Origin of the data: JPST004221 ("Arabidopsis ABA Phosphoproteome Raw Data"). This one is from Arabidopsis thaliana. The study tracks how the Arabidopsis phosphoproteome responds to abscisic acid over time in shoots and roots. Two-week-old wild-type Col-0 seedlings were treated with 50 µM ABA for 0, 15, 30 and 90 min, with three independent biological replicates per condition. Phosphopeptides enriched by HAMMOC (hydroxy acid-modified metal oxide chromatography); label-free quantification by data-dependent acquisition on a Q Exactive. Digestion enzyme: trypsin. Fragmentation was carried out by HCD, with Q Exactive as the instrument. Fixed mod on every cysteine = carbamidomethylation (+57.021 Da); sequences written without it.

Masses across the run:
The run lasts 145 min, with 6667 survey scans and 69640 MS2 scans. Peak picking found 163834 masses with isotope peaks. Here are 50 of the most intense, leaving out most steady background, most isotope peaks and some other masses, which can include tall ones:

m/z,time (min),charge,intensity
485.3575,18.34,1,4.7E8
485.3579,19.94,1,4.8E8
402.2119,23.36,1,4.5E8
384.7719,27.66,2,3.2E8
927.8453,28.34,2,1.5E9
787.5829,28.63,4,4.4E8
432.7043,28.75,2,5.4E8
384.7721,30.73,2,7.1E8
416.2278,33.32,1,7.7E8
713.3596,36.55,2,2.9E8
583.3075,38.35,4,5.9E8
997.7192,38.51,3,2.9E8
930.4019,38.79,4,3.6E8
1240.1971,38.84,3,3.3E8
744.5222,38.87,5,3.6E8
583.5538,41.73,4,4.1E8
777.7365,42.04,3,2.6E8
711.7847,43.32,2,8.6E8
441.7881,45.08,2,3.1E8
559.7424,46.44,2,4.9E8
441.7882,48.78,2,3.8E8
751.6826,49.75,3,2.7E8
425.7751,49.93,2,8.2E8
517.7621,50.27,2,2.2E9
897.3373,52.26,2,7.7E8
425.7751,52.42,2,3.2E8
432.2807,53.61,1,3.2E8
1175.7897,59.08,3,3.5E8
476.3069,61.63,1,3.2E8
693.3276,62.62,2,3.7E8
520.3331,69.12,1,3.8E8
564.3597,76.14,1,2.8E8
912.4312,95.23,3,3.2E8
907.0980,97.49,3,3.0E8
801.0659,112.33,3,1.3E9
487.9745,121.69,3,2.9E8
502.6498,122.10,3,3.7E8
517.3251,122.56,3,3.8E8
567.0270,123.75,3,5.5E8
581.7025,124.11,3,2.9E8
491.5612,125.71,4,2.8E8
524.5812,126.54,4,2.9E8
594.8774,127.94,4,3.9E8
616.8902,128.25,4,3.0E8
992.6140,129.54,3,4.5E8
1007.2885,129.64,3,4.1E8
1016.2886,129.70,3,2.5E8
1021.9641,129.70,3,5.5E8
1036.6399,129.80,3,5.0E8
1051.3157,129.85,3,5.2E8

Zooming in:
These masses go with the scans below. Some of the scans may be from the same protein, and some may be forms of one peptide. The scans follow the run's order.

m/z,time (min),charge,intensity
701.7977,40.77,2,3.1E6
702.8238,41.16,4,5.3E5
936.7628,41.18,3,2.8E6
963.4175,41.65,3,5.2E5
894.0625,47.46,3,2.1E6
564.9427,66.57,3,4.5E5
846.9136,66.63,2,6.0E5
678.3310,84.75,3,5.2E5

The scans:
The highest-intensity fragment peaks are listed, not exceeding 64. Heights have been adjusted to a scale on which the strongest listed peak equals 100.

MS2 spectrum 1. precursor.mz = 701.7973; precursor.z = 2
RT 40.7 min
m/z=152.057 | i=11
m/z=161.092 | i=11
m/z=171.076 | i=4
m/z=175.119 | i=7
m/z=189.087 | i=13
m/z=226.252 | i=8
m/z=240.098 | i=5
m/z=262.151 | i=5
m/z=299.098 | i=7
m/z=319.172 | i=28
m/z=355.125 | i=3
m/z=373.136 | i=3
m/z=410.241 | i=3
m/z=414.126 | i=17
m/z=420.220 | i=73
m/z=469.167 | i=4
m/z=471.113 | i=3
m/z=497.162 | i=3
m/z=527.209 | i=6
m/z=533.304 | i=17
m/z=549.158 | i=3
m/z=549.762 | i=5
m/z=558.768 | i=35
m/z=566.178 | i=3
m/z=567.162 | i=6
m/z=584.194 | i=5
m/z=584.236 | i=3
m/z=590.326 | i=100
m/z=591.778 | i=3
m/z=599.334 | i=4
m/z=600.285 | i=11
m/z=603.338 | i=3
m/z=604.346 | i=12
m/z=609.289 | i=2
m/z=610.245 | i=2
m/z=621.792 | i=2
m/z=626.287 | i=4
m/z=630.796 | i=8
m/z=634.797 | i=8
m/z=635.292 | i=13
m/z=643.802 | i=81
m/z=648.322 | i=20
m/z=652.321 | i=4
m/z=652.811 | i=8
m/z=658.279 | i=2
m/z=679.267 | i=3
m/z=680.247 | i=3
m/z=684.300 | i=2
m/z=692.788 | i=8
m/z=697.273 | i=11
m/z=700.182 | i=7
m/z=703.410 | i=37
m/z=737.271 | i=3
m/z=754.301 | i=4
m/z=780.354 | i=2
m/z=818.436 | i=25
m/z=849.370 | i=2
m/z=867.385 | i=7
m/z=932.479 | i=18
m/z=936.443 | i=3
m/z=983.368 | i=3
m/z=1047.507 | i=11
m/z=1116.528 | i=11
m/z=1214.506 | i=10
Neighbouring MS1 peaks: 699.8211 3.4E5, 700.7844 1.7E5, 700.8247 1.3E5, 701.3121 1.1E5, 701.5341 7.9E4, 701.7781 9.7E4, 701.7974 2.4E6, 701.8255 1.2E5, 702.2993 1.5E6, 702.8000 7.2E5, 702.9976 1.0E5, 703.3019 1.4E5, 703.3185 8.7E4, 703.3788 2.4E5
Candidates:
1) STS[+79.9663]DNDLGITGSR	99%
Matched peaks: 161.092 a2 | 171.076 b2-H2O | 175.119 y1 | 189.087 b2 | 262.151 y2 | 319.172 y3 | 373.136 b4-H3PO4 | 420.220 y4 | 471.113 b4 | 533.304 y5 | 558.768 y11-H3PO4++ | 590.326 y6 | 609.289 y12-H3PO4++ | 652.811 precursor-H3PO4++ | 658.279 y12++ | 692.788 precursor-H2O++ | 700.182 b6 | 703.410 y7 | 818.436 y8 | 932.479 y9 | 983.368 b9 | 1047.507 y10 | 1116.528 y11-H3PO4 | 1214.506 y11

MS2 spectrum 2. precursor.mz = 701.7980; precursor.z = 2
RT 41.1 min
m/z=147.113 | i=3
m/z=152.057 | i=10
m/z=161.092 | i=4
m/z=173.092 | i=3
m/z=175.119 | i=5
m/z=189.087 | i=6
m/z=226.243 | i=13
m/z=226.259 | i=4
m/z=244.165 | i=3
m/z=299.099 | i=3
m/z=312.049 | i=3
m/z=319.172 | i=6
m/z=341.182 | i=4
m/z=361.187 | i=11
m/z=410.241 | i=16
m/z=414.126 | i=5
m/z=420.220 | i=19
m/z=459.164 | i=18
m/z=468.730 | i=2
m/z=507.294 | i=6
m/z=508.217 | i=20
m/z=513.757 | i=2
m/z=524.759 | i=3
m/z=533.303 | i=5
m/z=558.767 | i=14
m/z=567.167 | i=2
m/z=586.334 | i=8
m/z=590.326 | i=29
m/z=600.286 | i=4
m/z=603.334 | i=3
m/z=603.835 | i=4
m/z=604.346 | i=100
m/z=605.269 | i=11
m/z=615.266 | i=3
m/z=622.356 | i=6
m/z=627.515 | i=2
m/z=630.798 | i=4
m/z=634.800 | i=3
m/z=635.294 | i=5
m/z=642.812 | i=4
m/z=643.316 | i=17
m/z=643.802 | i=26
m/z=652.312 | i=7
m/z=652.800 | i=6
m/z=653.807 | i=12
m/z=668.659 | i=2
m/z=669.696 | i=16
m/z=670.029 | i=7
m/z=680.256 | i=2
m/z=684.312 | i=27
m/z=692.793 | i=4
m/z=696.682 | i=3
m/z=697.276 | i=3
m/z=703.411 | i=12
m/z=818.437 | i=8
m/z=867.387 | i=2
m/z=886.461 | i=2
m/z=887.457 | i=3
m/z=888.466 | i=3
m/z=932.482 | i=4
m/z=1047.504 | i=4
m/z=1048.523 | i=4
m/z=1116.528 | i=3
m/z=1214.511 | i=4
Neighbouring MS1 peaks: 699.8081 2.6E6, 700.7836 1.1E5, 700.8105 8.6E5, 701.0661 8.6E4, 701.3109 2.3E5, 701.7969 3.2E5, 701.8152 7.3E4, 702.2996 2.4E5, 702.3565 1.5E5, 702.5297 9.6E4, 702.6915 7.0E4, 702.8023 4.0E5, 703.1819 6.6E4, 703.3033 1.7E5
The same precursor as scan 1 and at about the same time. Recurring here: scan 1's y4, y5, y6, y7, y8, y9, y10 and y11.
Candidates:
1) STS[+79.9663]DNDLGITGSR	99%
Matched peaks: 161.092 a2 | 175.119 y1 | 189.087 b2 | 319.172 y3 | 420.220 y4 | 533.303 y5 | 558.767 y11-H3PO4++ | 590.326 y6 | 692.793 precursor-H2O++ | 703.411 y7 | 818.437 y8 | 932.482 y9 | 1047.504 y10 | 1116.528 y11-H3PO4 | 1214.511 y11

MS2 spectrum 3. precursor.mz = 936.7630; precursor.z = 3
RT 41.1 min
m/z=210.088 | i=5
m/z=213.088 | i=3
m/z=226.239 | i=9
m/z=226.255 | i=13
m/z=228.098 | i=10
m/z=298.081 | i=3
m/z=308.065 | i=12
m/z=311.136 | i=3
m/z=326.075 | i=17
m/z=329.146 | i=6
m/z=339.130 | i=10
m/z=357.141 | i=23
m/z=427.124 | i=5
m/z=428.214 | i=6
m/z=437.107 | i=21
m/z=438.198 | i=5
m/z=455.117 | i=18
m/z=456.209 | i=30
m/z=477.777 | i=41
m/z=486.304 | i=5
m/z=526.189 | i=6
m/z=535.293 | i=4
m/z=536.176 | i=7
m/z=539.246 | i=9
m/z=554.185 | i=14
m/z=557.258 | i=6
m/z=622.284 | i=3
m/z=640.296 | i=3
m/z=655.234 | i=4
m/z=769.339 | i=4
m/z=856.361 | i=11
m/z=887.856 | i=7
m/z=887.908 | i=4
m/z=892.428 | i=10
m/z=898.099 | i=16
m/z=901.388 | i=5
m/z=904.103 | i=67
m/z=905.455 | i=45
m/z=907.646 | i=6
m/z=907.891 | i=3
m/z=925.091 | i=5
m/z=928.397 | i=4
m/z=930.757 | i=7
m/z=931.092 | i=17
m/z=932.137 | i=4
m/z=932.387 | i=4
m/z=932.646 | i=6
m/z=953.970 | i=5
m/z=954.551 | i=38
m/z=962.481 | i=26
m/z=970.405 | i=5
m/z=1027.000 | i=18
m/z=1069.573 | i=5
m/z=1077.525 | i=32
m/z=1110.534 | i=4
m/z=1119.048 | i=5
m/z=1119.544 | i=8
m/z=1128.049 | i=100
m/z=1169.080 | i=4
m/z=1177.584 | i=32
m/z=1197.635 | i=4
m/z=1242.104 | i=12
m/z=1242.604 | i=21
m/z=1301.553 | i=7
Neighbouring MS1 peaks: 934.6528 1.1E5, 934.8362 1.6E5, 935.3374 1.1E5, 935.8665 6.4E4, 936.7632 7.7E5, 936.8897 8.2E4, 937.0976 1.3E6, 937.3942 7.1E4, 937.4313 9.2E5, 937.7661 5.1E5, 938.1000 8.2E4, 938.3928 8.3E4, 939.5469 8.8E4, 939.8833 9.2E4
Candidates:
1) S[+79.9663]GTEVTTENPSGEELQDPSQRPNKK	80%
2) SGT[+79.9663]EVTTENPSGEELQDPSQRPNKK	5%
Localization is not certain.
Matched peaks (top candidate): 213.088 int. DP | 228.098 b3-H3PO4 | 298.081 a3 | 308.065 b3-H2O | 326.075 b3 | 357.141 b4-H3PO4 | 427.124 a4 | 437.107 b4-H2O | 455.117 b4 | 456.209 b5-H3PO4 | 477.777 y8++ | 486.304 y4 | 526.189 a5 | 535.293 y9++ | 536.176 b5-H2O | 554.185 b5 | 557.258 b6-H3PO4 | 655.234 b6 | 901.388 b9-H3PO4 | 904.103 precursor-H3PO4+++ | 905.455 y16++ | 930.757 precursor-H2O+++ | 931.092 precursor-NH3+++ | 953.970 y17-NH3++ | 954.551 y8 | 962.481 y17++ | 1027.000 y18++ | 1069.573 y9 | 1077.525 y19++ | 1119.048 y20-H2O++ | 1119.544 y20-NH3++ | 1128.049 y20++ | 1169.080 y21-NH3++ | 1177.584 y21++ | 1197.635 y10 | 1242.104 y22++ | 1242.604 y22++ iso1

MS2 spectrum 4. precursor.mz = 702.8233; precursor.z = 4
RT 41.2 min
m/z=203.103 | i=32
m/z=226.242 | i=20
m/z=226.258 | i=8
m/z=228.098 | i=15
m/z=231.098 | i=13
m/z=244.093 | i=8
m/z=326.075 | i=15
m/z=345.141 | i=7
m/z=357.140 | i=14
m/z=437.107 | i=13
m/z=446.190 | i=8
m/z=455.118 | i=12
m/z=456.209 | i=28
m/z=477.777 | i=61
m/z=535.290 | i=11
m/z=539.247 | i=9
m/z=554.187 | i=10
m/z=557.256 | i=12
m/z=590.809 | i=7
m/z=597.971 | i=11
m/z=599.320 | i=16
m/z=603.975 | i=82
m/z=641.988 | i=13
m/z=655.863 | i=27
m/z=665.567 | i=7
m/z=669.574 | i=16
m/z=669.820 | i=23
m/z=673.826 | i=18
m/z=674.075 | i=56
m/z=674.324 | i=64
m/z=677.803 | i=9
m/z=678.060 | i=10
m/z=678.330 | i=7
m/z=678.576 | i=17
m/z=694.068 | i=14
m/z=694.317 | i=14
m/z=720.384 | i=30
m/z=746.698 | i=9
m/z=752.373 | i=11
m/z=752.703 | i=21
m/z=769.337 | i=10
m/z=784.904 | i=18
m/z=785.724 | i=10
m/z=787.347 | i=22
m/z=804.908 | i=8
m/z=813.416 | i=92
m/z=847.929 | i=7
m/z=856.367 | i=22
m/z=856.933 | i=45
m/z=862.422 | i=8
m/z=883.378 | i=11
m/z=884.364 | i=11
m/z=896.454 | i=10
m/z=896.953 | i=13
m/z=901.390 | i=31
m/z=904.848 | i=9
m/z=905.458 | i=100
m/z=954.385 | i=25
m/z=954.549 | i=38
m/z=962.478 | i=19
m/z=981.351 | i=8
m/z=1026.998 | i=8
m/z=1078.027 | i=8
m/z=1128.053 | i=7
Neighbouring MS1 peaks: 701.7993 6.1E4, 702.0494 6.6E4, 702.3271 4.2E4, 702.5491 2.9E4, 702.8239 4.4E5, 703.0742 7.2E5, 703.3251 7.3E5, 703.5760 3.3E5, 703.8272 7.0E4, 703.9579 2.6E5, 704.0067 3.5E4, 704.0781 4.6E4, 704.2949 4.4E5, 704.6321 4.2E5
Candidates:
1) S[+79.9663]GTEVTTENPSGEELQDPSQRPNKK	60%
2) SGT[+79.9663]EVTTENPSGEELQDPSQRPNKK	40%
Localization is not certain.
Matched peaks (top candidate): 203.103 int. TT | 228.098 b3-H3PO4 | 231.098 int. TE | 244.093 int. EN | 326.075 b3 | 345.141 int. TEN | 357.140 b4-H3PO4 | 437.107 b4-H2O | 446.190 int. TTEN | 455.118 b4 | 456.209 b5-H3PO4 | 477.777 y8++ | 535.290 y9++ | 554.187 b5 | 557.256 b6-H3PO4 | 590.809 y10-NH3++ | 599.320 y10++ | 603.975 y16+++ | 641.988 y17+++ | 655.863 y11++ | 678.330 precursor-H3PO4++++ | 678.576 precursor-H3PO4++++ iso1 | 720.384 y12++ | 752.373 y20+++ | 752.703 y20+++ iso1 | 784.904 y13++ | 787.347 b8-H3PO4 | 804.908 y14-NH3++ | 813.416 y14++ | 847.929 y15-H2O++ | 856.933 y15++ | 896.454 y16-H2O++ | 896.953 y16-NH3++ | 901.390 b9-H3PO4 | 905.458 y16++ | 954.549 y8 | 962.478 y17++ | 981.351 b9-H2O | 1026.998 y18++ | 1128.053 y20++

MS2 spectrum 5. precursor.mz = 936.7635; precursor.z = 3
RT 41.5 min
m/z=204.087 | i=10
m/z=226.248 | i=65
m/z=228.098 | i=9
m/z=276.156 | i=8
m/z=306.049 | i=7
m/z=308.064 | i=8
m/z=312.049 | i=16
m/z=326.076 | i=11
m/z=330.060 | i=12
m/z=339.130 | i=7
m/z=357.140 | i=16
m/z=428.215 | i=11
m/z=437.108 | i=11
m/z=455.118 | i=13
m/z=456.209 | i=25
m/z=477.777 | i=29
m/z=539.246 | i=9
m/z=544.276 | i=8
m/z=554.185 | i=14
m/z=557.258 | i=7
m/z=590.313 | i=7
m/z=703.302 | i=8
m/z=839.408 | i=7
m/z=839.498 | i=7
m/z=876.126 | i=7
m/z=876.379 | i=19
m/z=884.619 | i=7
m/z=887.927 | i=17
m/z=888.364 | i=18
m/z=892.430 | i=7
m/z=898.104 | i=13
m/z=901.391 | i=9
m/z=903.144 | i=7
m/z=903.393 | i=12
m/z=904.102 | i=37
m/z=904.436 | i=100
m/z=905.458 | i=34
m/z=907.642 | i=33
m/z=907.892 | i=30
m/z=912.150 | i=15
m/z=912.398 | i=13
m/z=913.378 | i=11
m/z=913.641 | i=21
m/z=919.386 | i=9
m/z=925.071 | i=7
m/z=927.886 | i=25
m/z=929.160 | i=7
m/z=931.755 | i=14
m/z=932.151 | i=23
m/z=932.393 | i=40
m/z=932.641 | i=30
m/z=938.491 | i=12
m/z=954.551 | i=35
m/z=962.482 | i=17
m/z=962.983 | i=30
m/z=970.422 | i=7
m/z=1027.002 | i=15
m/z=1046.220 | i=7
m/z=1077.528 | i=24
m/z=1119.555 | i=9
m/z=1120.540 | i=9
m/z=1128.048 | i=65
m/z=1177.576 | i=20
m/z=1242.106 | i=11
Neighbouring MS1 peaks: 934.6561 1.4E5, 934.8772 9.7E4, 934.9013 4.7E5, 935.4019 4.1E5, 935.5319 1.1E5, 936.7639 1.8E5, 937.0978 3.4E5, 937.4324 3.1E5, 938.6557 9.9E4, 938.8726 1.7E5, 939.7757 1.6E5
Candidates:
1) S[+79.9663]GTEVTTENPSGEELQDPSQRPNKK	85%
2) other	15%
Matched peaks: 228.098 b3-H3PO4 | 308.064 b3-H2O | 326.076 b3 | 357.140 b4-H3PO4 | 437.108 b4-H2O | 455.118 b4 | 456.209 b5-H3PO4 | 477.777 y8++ | 554.185 b5 | 557.258 b6-H3PO4 | 590.313 y10-H2O++ | 901.391 b9-H3PO4 | 904.102 precursor-H3PO4+++ | 904.436 precursor-H3PO4+++ iso1 | 905.458 y16++ | 954.551 y8 | 962.482 y17++ | 962.983 y17++ iso1 | 1027.002 y18++ | 1077.528 y19++ | 1128.048 y20++ | 1177.576 y21++ | 1242.106 y22++

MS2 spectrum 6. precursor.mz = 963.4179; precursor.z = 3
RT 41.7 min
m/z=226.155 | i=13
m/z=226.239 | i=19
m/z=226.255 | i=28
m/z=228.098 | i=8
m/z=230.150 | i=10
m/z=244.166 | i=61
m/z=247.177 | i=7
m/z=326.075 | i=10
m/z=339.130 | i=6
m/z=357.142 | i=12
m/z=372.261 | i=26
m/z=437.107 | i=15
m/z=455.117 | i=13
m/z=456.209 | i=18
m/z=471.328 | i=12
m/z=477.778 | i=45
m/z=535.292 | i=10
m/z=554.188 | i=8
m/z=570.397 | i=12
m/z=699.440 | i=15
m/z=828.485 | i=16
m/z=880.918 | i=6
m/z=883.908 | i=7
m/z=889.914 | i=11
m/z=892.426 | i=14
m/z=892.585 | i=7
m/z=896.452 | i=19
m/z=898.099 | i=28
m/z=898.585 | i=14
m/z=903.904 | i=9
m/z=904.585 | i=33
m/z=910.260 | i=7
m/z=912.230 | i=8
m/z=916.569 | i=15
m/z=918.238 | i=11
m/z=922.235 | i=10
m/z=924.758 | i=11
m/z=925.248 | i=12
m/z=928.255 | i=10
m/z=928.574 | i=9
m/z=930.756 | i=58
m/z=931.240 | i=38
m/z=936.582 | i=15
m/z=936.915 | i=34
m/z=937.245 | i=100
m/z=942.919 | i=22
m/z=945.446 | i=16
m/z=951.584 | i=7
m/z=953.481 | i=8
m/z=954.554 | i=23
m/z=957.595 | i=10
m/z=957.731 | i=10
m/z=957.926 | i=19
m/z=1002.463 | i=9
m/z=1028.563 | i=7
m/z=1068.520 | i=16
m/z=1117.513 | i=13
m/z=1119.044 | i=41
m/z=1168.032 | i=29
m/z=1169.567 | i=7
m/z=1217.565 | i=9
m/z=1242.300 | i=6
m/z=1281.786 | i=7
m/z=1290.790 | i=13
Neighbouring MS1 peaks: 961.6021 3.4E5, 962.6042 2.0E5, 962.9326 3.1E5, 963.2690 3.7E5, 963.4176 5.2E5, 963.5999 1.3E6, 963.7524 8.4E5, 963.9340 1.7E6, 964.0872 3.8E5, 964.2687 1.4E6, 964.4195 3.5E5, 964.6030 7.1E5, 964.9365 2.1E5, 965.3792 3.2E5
Relative to scan 5, the neutral mass is about 79.96 Da heavier. Recurring here: that scan's b3, b4, b5, y8 and y8++. Moved by the same mass, divided by the ion's charge: that scan's y16++ to 945.446, y17++ to 1002.463, y19++ to 1117.513, y20++ to 1168.032, y21++ to 1217.565.
Candidates:
1) S[+79.9663]GTEVTTENPS[+79.9663]GEELQDPSQRPNKK	75%
2) SGT[+79.9663]EVTTENPS[+79.9663]GEELQDPSQRPNKK	10%
Localization is not certain.
Matched peaks (top candidate): 228.098 b3-H3PO4 | 326.075 b3 | 357.142 b4-H3PO4 | 437.107 b4-H2O | 455.117 b4 | 456.209 b5-H3PO4 | 477.778 y8++ | 535.292 y9++ | 554.188 b5 | 896.452 y16-H3PO4++ | 930.756 precursor-H3PO4+++ | 945.446 y16++ | 953.481 y17-H3PO4++ | 954.554 y8 | 1002.463 y17++ | 1068.520 y19-H3PO4++ | 1117.513 y19++ | 1119.044 y20-H3PO4++ | 1168.032 y20++ | 1217.565 y21++

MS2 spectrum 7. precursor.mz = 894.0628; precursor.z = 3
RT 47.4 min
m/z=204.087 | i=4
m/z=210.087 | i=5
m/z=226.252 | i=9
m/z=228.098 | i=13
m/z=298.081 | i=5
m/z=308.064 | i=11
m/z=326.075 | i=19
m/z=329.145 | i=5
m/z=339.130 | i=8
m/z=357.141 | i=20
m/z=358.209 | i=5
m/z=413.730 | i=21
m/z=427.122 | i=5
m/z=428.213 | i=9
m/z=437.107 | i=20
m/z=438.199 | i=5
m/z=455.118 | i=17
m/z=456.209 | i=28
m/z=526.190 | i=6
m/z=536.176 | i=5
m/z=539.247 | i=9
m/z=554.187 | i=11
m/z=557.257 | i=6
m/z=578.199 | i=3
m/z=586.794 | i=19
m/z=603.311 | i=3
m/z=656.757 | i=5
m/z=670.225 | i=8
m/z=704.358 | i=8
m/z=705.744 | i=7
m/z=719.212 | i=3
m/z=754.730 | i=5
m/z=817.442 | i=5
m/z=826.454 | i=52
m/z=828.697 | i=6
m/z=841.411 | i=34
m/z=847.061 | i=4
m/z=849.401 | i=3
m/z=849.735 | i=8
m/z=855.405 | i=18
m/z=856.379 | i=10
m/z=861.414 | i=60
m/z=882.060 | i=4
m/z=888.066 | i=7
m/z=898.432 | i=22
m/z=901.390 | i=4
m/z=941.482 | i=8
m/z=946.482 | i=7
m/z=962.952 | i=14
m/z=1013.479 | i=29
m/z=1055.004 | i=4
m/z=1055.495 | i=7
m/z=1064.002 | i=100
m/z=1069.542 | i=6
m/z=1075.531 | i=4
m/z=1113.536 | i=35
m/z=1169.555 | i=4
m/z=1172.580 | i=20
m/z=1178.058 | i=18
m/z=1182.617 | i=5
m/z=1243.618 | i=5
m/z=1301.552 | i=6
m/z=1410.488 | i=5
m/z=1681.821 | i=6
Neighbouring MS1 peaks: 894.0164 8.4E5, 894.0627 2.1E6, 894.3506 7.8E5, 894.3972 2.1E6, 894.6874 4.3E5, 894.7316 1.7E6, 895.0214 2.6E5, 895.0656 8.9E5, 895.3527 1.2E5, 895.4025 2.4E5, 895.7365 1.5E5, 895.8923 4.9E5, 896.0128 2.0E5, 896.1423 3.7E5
Against scan 5, this peptide measures about 128.10 Da lighter. The peaks in common include that scan's b3, b4 and b5. Shifted by that mass, divided by the ion's charge: scan 5's y8 to 826.454 (y7 here), y8++ to 413.730 (y7++ here), y16++ to 841.411 (y15++ here), y17++ to 898.432 (y16++ here), y18++ to 962.952 (y17++ here).
Candidates:
1) S[+79.9663]GTEVTTENPSGEELQDPSQRPNK	95%
Matched peaks: 228.098 b3-H3PO4 | 298.081 a3 | 308.064 b3-H2O | 326.075 b3 | 357.141 b4-H3PO4 | 358.209 y3 | 413.730 y7++ | 427.122 a4 | 437.107 b4-H2O | 455.118 b4 | 456.209 b5-H3PO4 | 526.190 a5 | 536.176 b5-H2O | 554.187 b5 | 557.257 b6-H3PO4 | 826.454 y7 | 841.411 y15++ | 888.066 precursor-H2O+++ | 898.432 y16++ | 901.390 b9-H3PO4 | 941.482 y8 | 962.952 y17++ | 1013.479 y18++ | 1055.004 y19-H2O++ | 1055.495 y19-NH3++ | 1064.002 y19++ | 1069.542 y9 | 1113.536 y20++ | 1169.555 y21-NH3++ | 1178.058 y21++ | 1182.617 y10 | 1681.821 y15

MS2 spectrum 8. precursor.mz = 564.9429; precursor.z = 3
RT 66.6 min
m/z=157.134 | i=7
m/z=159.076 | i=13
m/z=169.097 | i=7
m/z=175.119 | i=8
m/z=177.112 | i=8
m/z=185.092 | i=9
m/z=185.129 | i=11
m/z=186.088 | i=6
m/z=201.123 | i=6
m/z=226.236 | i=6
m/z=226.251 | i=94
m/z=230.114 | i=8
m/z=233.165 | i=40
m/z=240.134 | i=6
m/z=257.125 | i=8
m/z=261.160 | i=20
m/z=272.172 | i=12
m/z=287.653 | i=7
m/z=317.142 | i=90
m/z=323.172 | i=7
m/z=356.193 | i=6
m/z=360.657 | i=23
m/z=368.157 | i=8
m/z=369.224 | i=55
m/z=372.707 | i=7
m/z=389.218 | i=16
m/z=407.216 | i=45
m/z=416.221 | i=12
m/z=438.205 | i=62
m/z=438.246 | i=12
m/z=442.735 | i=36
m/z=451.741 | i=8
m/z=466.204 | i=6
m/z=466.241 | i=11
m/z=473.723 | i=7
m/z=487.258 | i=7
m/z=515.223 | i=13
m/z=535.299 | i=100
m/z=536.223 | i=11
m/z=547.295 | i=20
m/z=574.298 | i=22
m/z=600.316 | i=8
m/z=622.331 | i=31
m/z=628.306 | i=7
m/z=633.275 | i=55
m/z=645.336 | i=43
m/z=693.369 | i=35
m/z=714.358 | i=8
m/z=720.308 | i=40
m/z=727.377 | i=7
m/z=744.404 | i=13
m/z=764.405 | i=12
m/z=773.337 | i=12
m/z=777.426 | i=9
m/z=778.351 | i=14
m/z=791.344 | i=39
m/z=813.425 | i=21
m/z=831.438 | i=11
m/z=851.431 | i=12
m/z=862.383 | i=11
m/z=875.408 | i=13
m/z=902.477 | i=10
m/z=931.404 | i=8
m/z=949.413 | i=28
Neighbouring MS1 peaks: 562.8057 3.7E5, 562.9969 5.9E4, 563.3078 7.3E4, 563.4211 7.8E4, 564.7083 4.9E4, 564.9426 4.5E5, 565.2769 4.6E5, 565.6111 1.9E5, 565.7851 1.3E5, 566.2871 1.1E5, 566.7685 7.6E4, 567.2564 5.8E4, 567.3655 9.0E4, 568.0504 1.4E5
Candidates:
1) FLQNAAVSAASPS[+79.9663]PPR	99%
Matched peaks: 159.076 int. SA | 175.119 y1 | 185.092 int. SP | 186.088 int. NA | 230.114 int. SAA | 233.165 a2 | 257.125 int. NAA | 261.160 b2 | 272.172 y2 | 317.142 y5++ | 356.193 int. LQN | 360.657 y6++ | 369.224 y3 | 389.218 b3 | 438.246 y4-H3PO4 | 466.204 y9-H2O++ | 535.299 y5-H3PO4 | 536.223 y4 | 574.298 b5 | 622.331 y6-H3PO4 | 628.306 b6-NH3 | 633.275 y5 | 645.336 b6 | 693.369 y7-H3PO4 | 720.308 y6 | 727.377 b7-NH3 | 744.404 b7 | 764.405 y8-H3PO4 | 773.337 y7-H2O | 791.344 y7 | 813.425 b8-H2O | 831.438 b8 | 851.431 y9-H3PO4 | 862.383 y8 | 902.477 b9 | 931.404 y9-H2O | 949.413 y9

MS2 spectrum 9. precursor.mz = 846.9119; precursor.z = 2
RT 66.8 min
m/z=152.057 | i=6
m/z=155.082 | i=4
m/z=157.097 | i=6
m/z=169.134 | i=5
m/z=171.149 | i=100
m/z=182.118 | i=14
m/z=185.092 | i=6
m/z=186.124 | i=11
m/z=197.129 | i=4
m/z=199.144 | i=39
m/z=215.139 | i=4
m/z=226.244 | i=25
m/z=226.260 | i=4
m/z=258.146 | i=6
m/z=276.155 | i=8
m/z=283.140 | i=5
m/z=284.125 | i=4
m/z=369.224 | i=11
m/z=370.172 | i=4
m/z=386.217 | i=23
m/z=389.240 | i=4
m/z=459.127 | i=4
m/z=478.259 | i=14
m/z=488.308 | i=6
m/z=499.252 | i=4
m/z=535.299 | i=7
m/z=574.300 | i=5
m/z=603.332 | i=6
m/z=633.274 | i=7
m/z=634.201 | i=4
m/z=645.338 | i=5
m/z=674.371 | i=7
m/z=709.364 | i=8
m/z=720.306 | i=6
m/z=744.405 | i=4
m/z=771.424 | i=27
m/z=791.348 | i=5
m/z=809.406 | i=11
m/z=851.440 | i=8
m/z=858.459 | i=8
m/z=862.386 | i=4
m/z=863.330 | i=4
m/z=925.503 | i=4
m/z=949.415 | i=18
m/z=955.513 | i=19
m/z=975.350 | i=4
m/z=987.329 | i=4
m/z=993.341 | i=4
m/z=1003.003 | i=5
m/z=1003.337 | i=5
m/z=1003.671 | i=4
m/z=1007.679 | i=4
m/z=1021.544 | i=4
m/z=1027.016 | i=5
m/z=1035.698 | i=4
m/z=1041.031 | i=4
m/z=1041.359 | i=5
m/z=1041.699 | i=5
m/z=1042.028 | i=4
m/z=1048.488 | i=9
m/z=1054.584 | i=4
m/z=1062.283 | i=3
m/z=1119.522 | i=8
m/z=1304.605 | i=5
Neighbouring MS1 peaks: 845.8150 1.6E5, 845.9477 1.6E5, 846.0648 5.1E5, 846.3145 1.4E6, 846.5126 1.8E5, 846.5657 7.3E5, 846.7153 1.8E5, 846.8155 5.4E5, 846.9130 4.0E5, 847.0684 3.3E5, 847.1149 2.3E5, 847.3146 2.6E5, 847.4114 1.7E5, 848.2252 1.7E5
Same neutral mass as scan 8, in a different charge state and at about the same time. Recurring here: that scan's b6, b7, y3, y5, y6, y7, y8 and y9.
Candidates:
1) FLQNAAVSAASPS[+79.9663]PPR	98%
Matched peaks: 258.146 int. AVS | 369.224 y3 | 535.299 y5-H3PO4 | 574.300 b5 | 633.274 y5 | 645.338 b6 | 720.306 y6 | 744.405 b7 | 791.348 y7 | 851.440 y9-H3PO4 | 862.386 y8 | 949.415 y9 | 955.513 b10-H2O | 1021.544 y11-H3PO4 | 1048.488 y10 | 1119.522 y11 | 1304.605 y13

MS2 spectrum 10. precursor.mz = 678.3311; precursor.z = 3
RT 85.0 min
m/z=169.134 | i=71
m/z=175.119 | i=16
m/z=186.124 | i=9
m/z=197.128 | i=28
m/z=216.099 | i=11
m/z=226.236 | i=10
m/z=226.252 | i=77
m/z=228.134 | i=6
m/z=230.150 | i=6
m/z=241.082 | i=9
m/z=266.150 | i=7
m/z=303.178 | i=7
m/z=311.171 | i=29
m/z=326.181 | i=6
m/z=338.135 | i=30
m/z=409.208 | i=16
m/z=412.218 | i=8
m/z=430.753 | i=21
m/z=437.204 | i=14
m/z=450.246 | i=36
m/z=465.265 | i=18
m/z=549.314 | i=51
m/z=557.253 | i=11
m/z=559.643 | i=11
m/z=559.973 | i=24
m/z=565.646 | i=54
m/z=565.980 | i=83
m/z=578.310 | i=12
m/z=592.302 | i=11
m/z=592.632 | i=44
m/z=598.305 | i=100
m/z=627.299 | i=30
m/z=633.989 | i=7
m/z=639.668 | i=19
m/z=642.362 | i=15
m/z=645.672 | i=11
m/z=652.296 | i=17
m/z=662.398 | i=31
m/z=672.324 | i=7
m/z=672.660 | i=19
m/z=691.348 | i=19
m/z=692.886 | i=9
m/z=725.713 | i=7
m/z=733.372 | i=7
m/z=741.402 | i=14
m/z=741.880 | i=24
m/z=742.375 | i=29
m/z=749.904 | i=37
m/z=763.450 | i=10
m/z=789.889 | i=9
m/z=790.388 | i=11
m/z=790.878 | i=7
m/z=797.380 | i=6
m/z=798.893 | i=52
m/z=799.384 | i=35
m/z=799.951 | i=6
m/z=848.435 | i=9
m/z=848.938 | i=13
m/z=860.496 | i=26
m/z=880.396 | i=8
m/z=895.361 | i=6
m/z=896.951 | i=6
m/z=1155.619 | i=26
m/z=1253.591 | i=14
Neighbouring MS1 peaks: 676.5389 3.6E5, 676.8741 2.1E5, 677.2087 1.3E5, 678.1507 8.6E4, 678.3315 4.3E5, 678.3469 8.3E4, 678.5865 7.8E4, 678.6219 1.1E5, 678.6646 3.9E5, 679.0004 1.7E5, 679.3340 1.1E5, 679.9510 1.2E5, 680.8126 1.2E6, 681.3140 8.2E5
Candidates:
1) [-17.0265]-QEPVNTKPES[+79.9663]PTLVFQR	99%
Matched peaks: 169.134 int. PV-CO | 175.119 y1 | 197.128 int. PV | 216.099 int. NT | 230.150 int. TK | 241.082 b2 | 303.178 y2 | 311.171 int. PVN | 338.135 b3 | 409.208 a4 | 412.218 int. PVNT | 430.753 y7++ | 437.204 b4 | 450.246 y3 | 465.265 y8-H3PO4++ | 549.314 y4 | 578.310 y10-H3PO4++ | 598.305 y15+++ | 627.299 y10++ | 642.362 y11-H3PO4++ | 645.672 precursor-H3PO4+++ | 652.296 b6 | 662.398 y5 | 672.324 precursor-H2O+++ | 672.660 precursor-NH3+++ | 691.348 y11++ | 692.886 y12-H3PO4++ | 749.904 y13-H3PO4++ | 763.450 y6 | 789.889 y13-H2O++ | 790.388 y13-H2O++ iso1 | 798.893 y13++ | 848.435 y14++ | 848.938 y14++ iso1 | 860.496 y7 | 896.951 y15++ | 1155.619 y10-H3PO4 | 1253.591 y10

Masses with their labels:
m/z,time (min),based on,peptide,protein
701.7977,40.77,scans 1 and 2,STS[+79.9663]DNDLGITGSR,PDF2
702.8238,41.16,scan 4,S[+79.9663]GTEVTTENPSGEELQDPSQRPNKK (site uncertain),PDF2
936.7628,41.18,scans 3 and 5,S[+79.9663]GTEVTTENPSGEELQDPSQRPNKK,PDF2
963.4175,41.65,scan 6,S[+79.9663]GTEVTTENPS[+79.9663]GEELQDPSQRPNKK (site uncertain),PDF2
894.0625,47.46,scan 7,S[+79.9663]GTEVTTENPSGEELQDPSQRPNK,PDF2
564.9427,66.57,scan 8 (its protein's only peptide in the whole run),FLQNAAVSAASPS[+79.9663]PPR,TTM3 (rests on one peptide)
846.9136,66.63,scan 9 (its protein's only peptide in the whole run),FLQNAAVSAASPS[+79.9663]PPR,TTM3 (rests on one peptide)
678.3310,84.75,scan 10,[-17.0265]-QEPVNTKPES[+79.9663]PTLVFQR,TCP10

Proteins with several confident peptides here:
- Scans 1, 2, 3, 4, 5, 6 and 7: 3 peptides of Homeobox-leucine zipper protein PROTODERMAL FACTOR 2 (PDF2, Q93V99). These scans cover residues 19-31 and 39-63 of its 743 residues.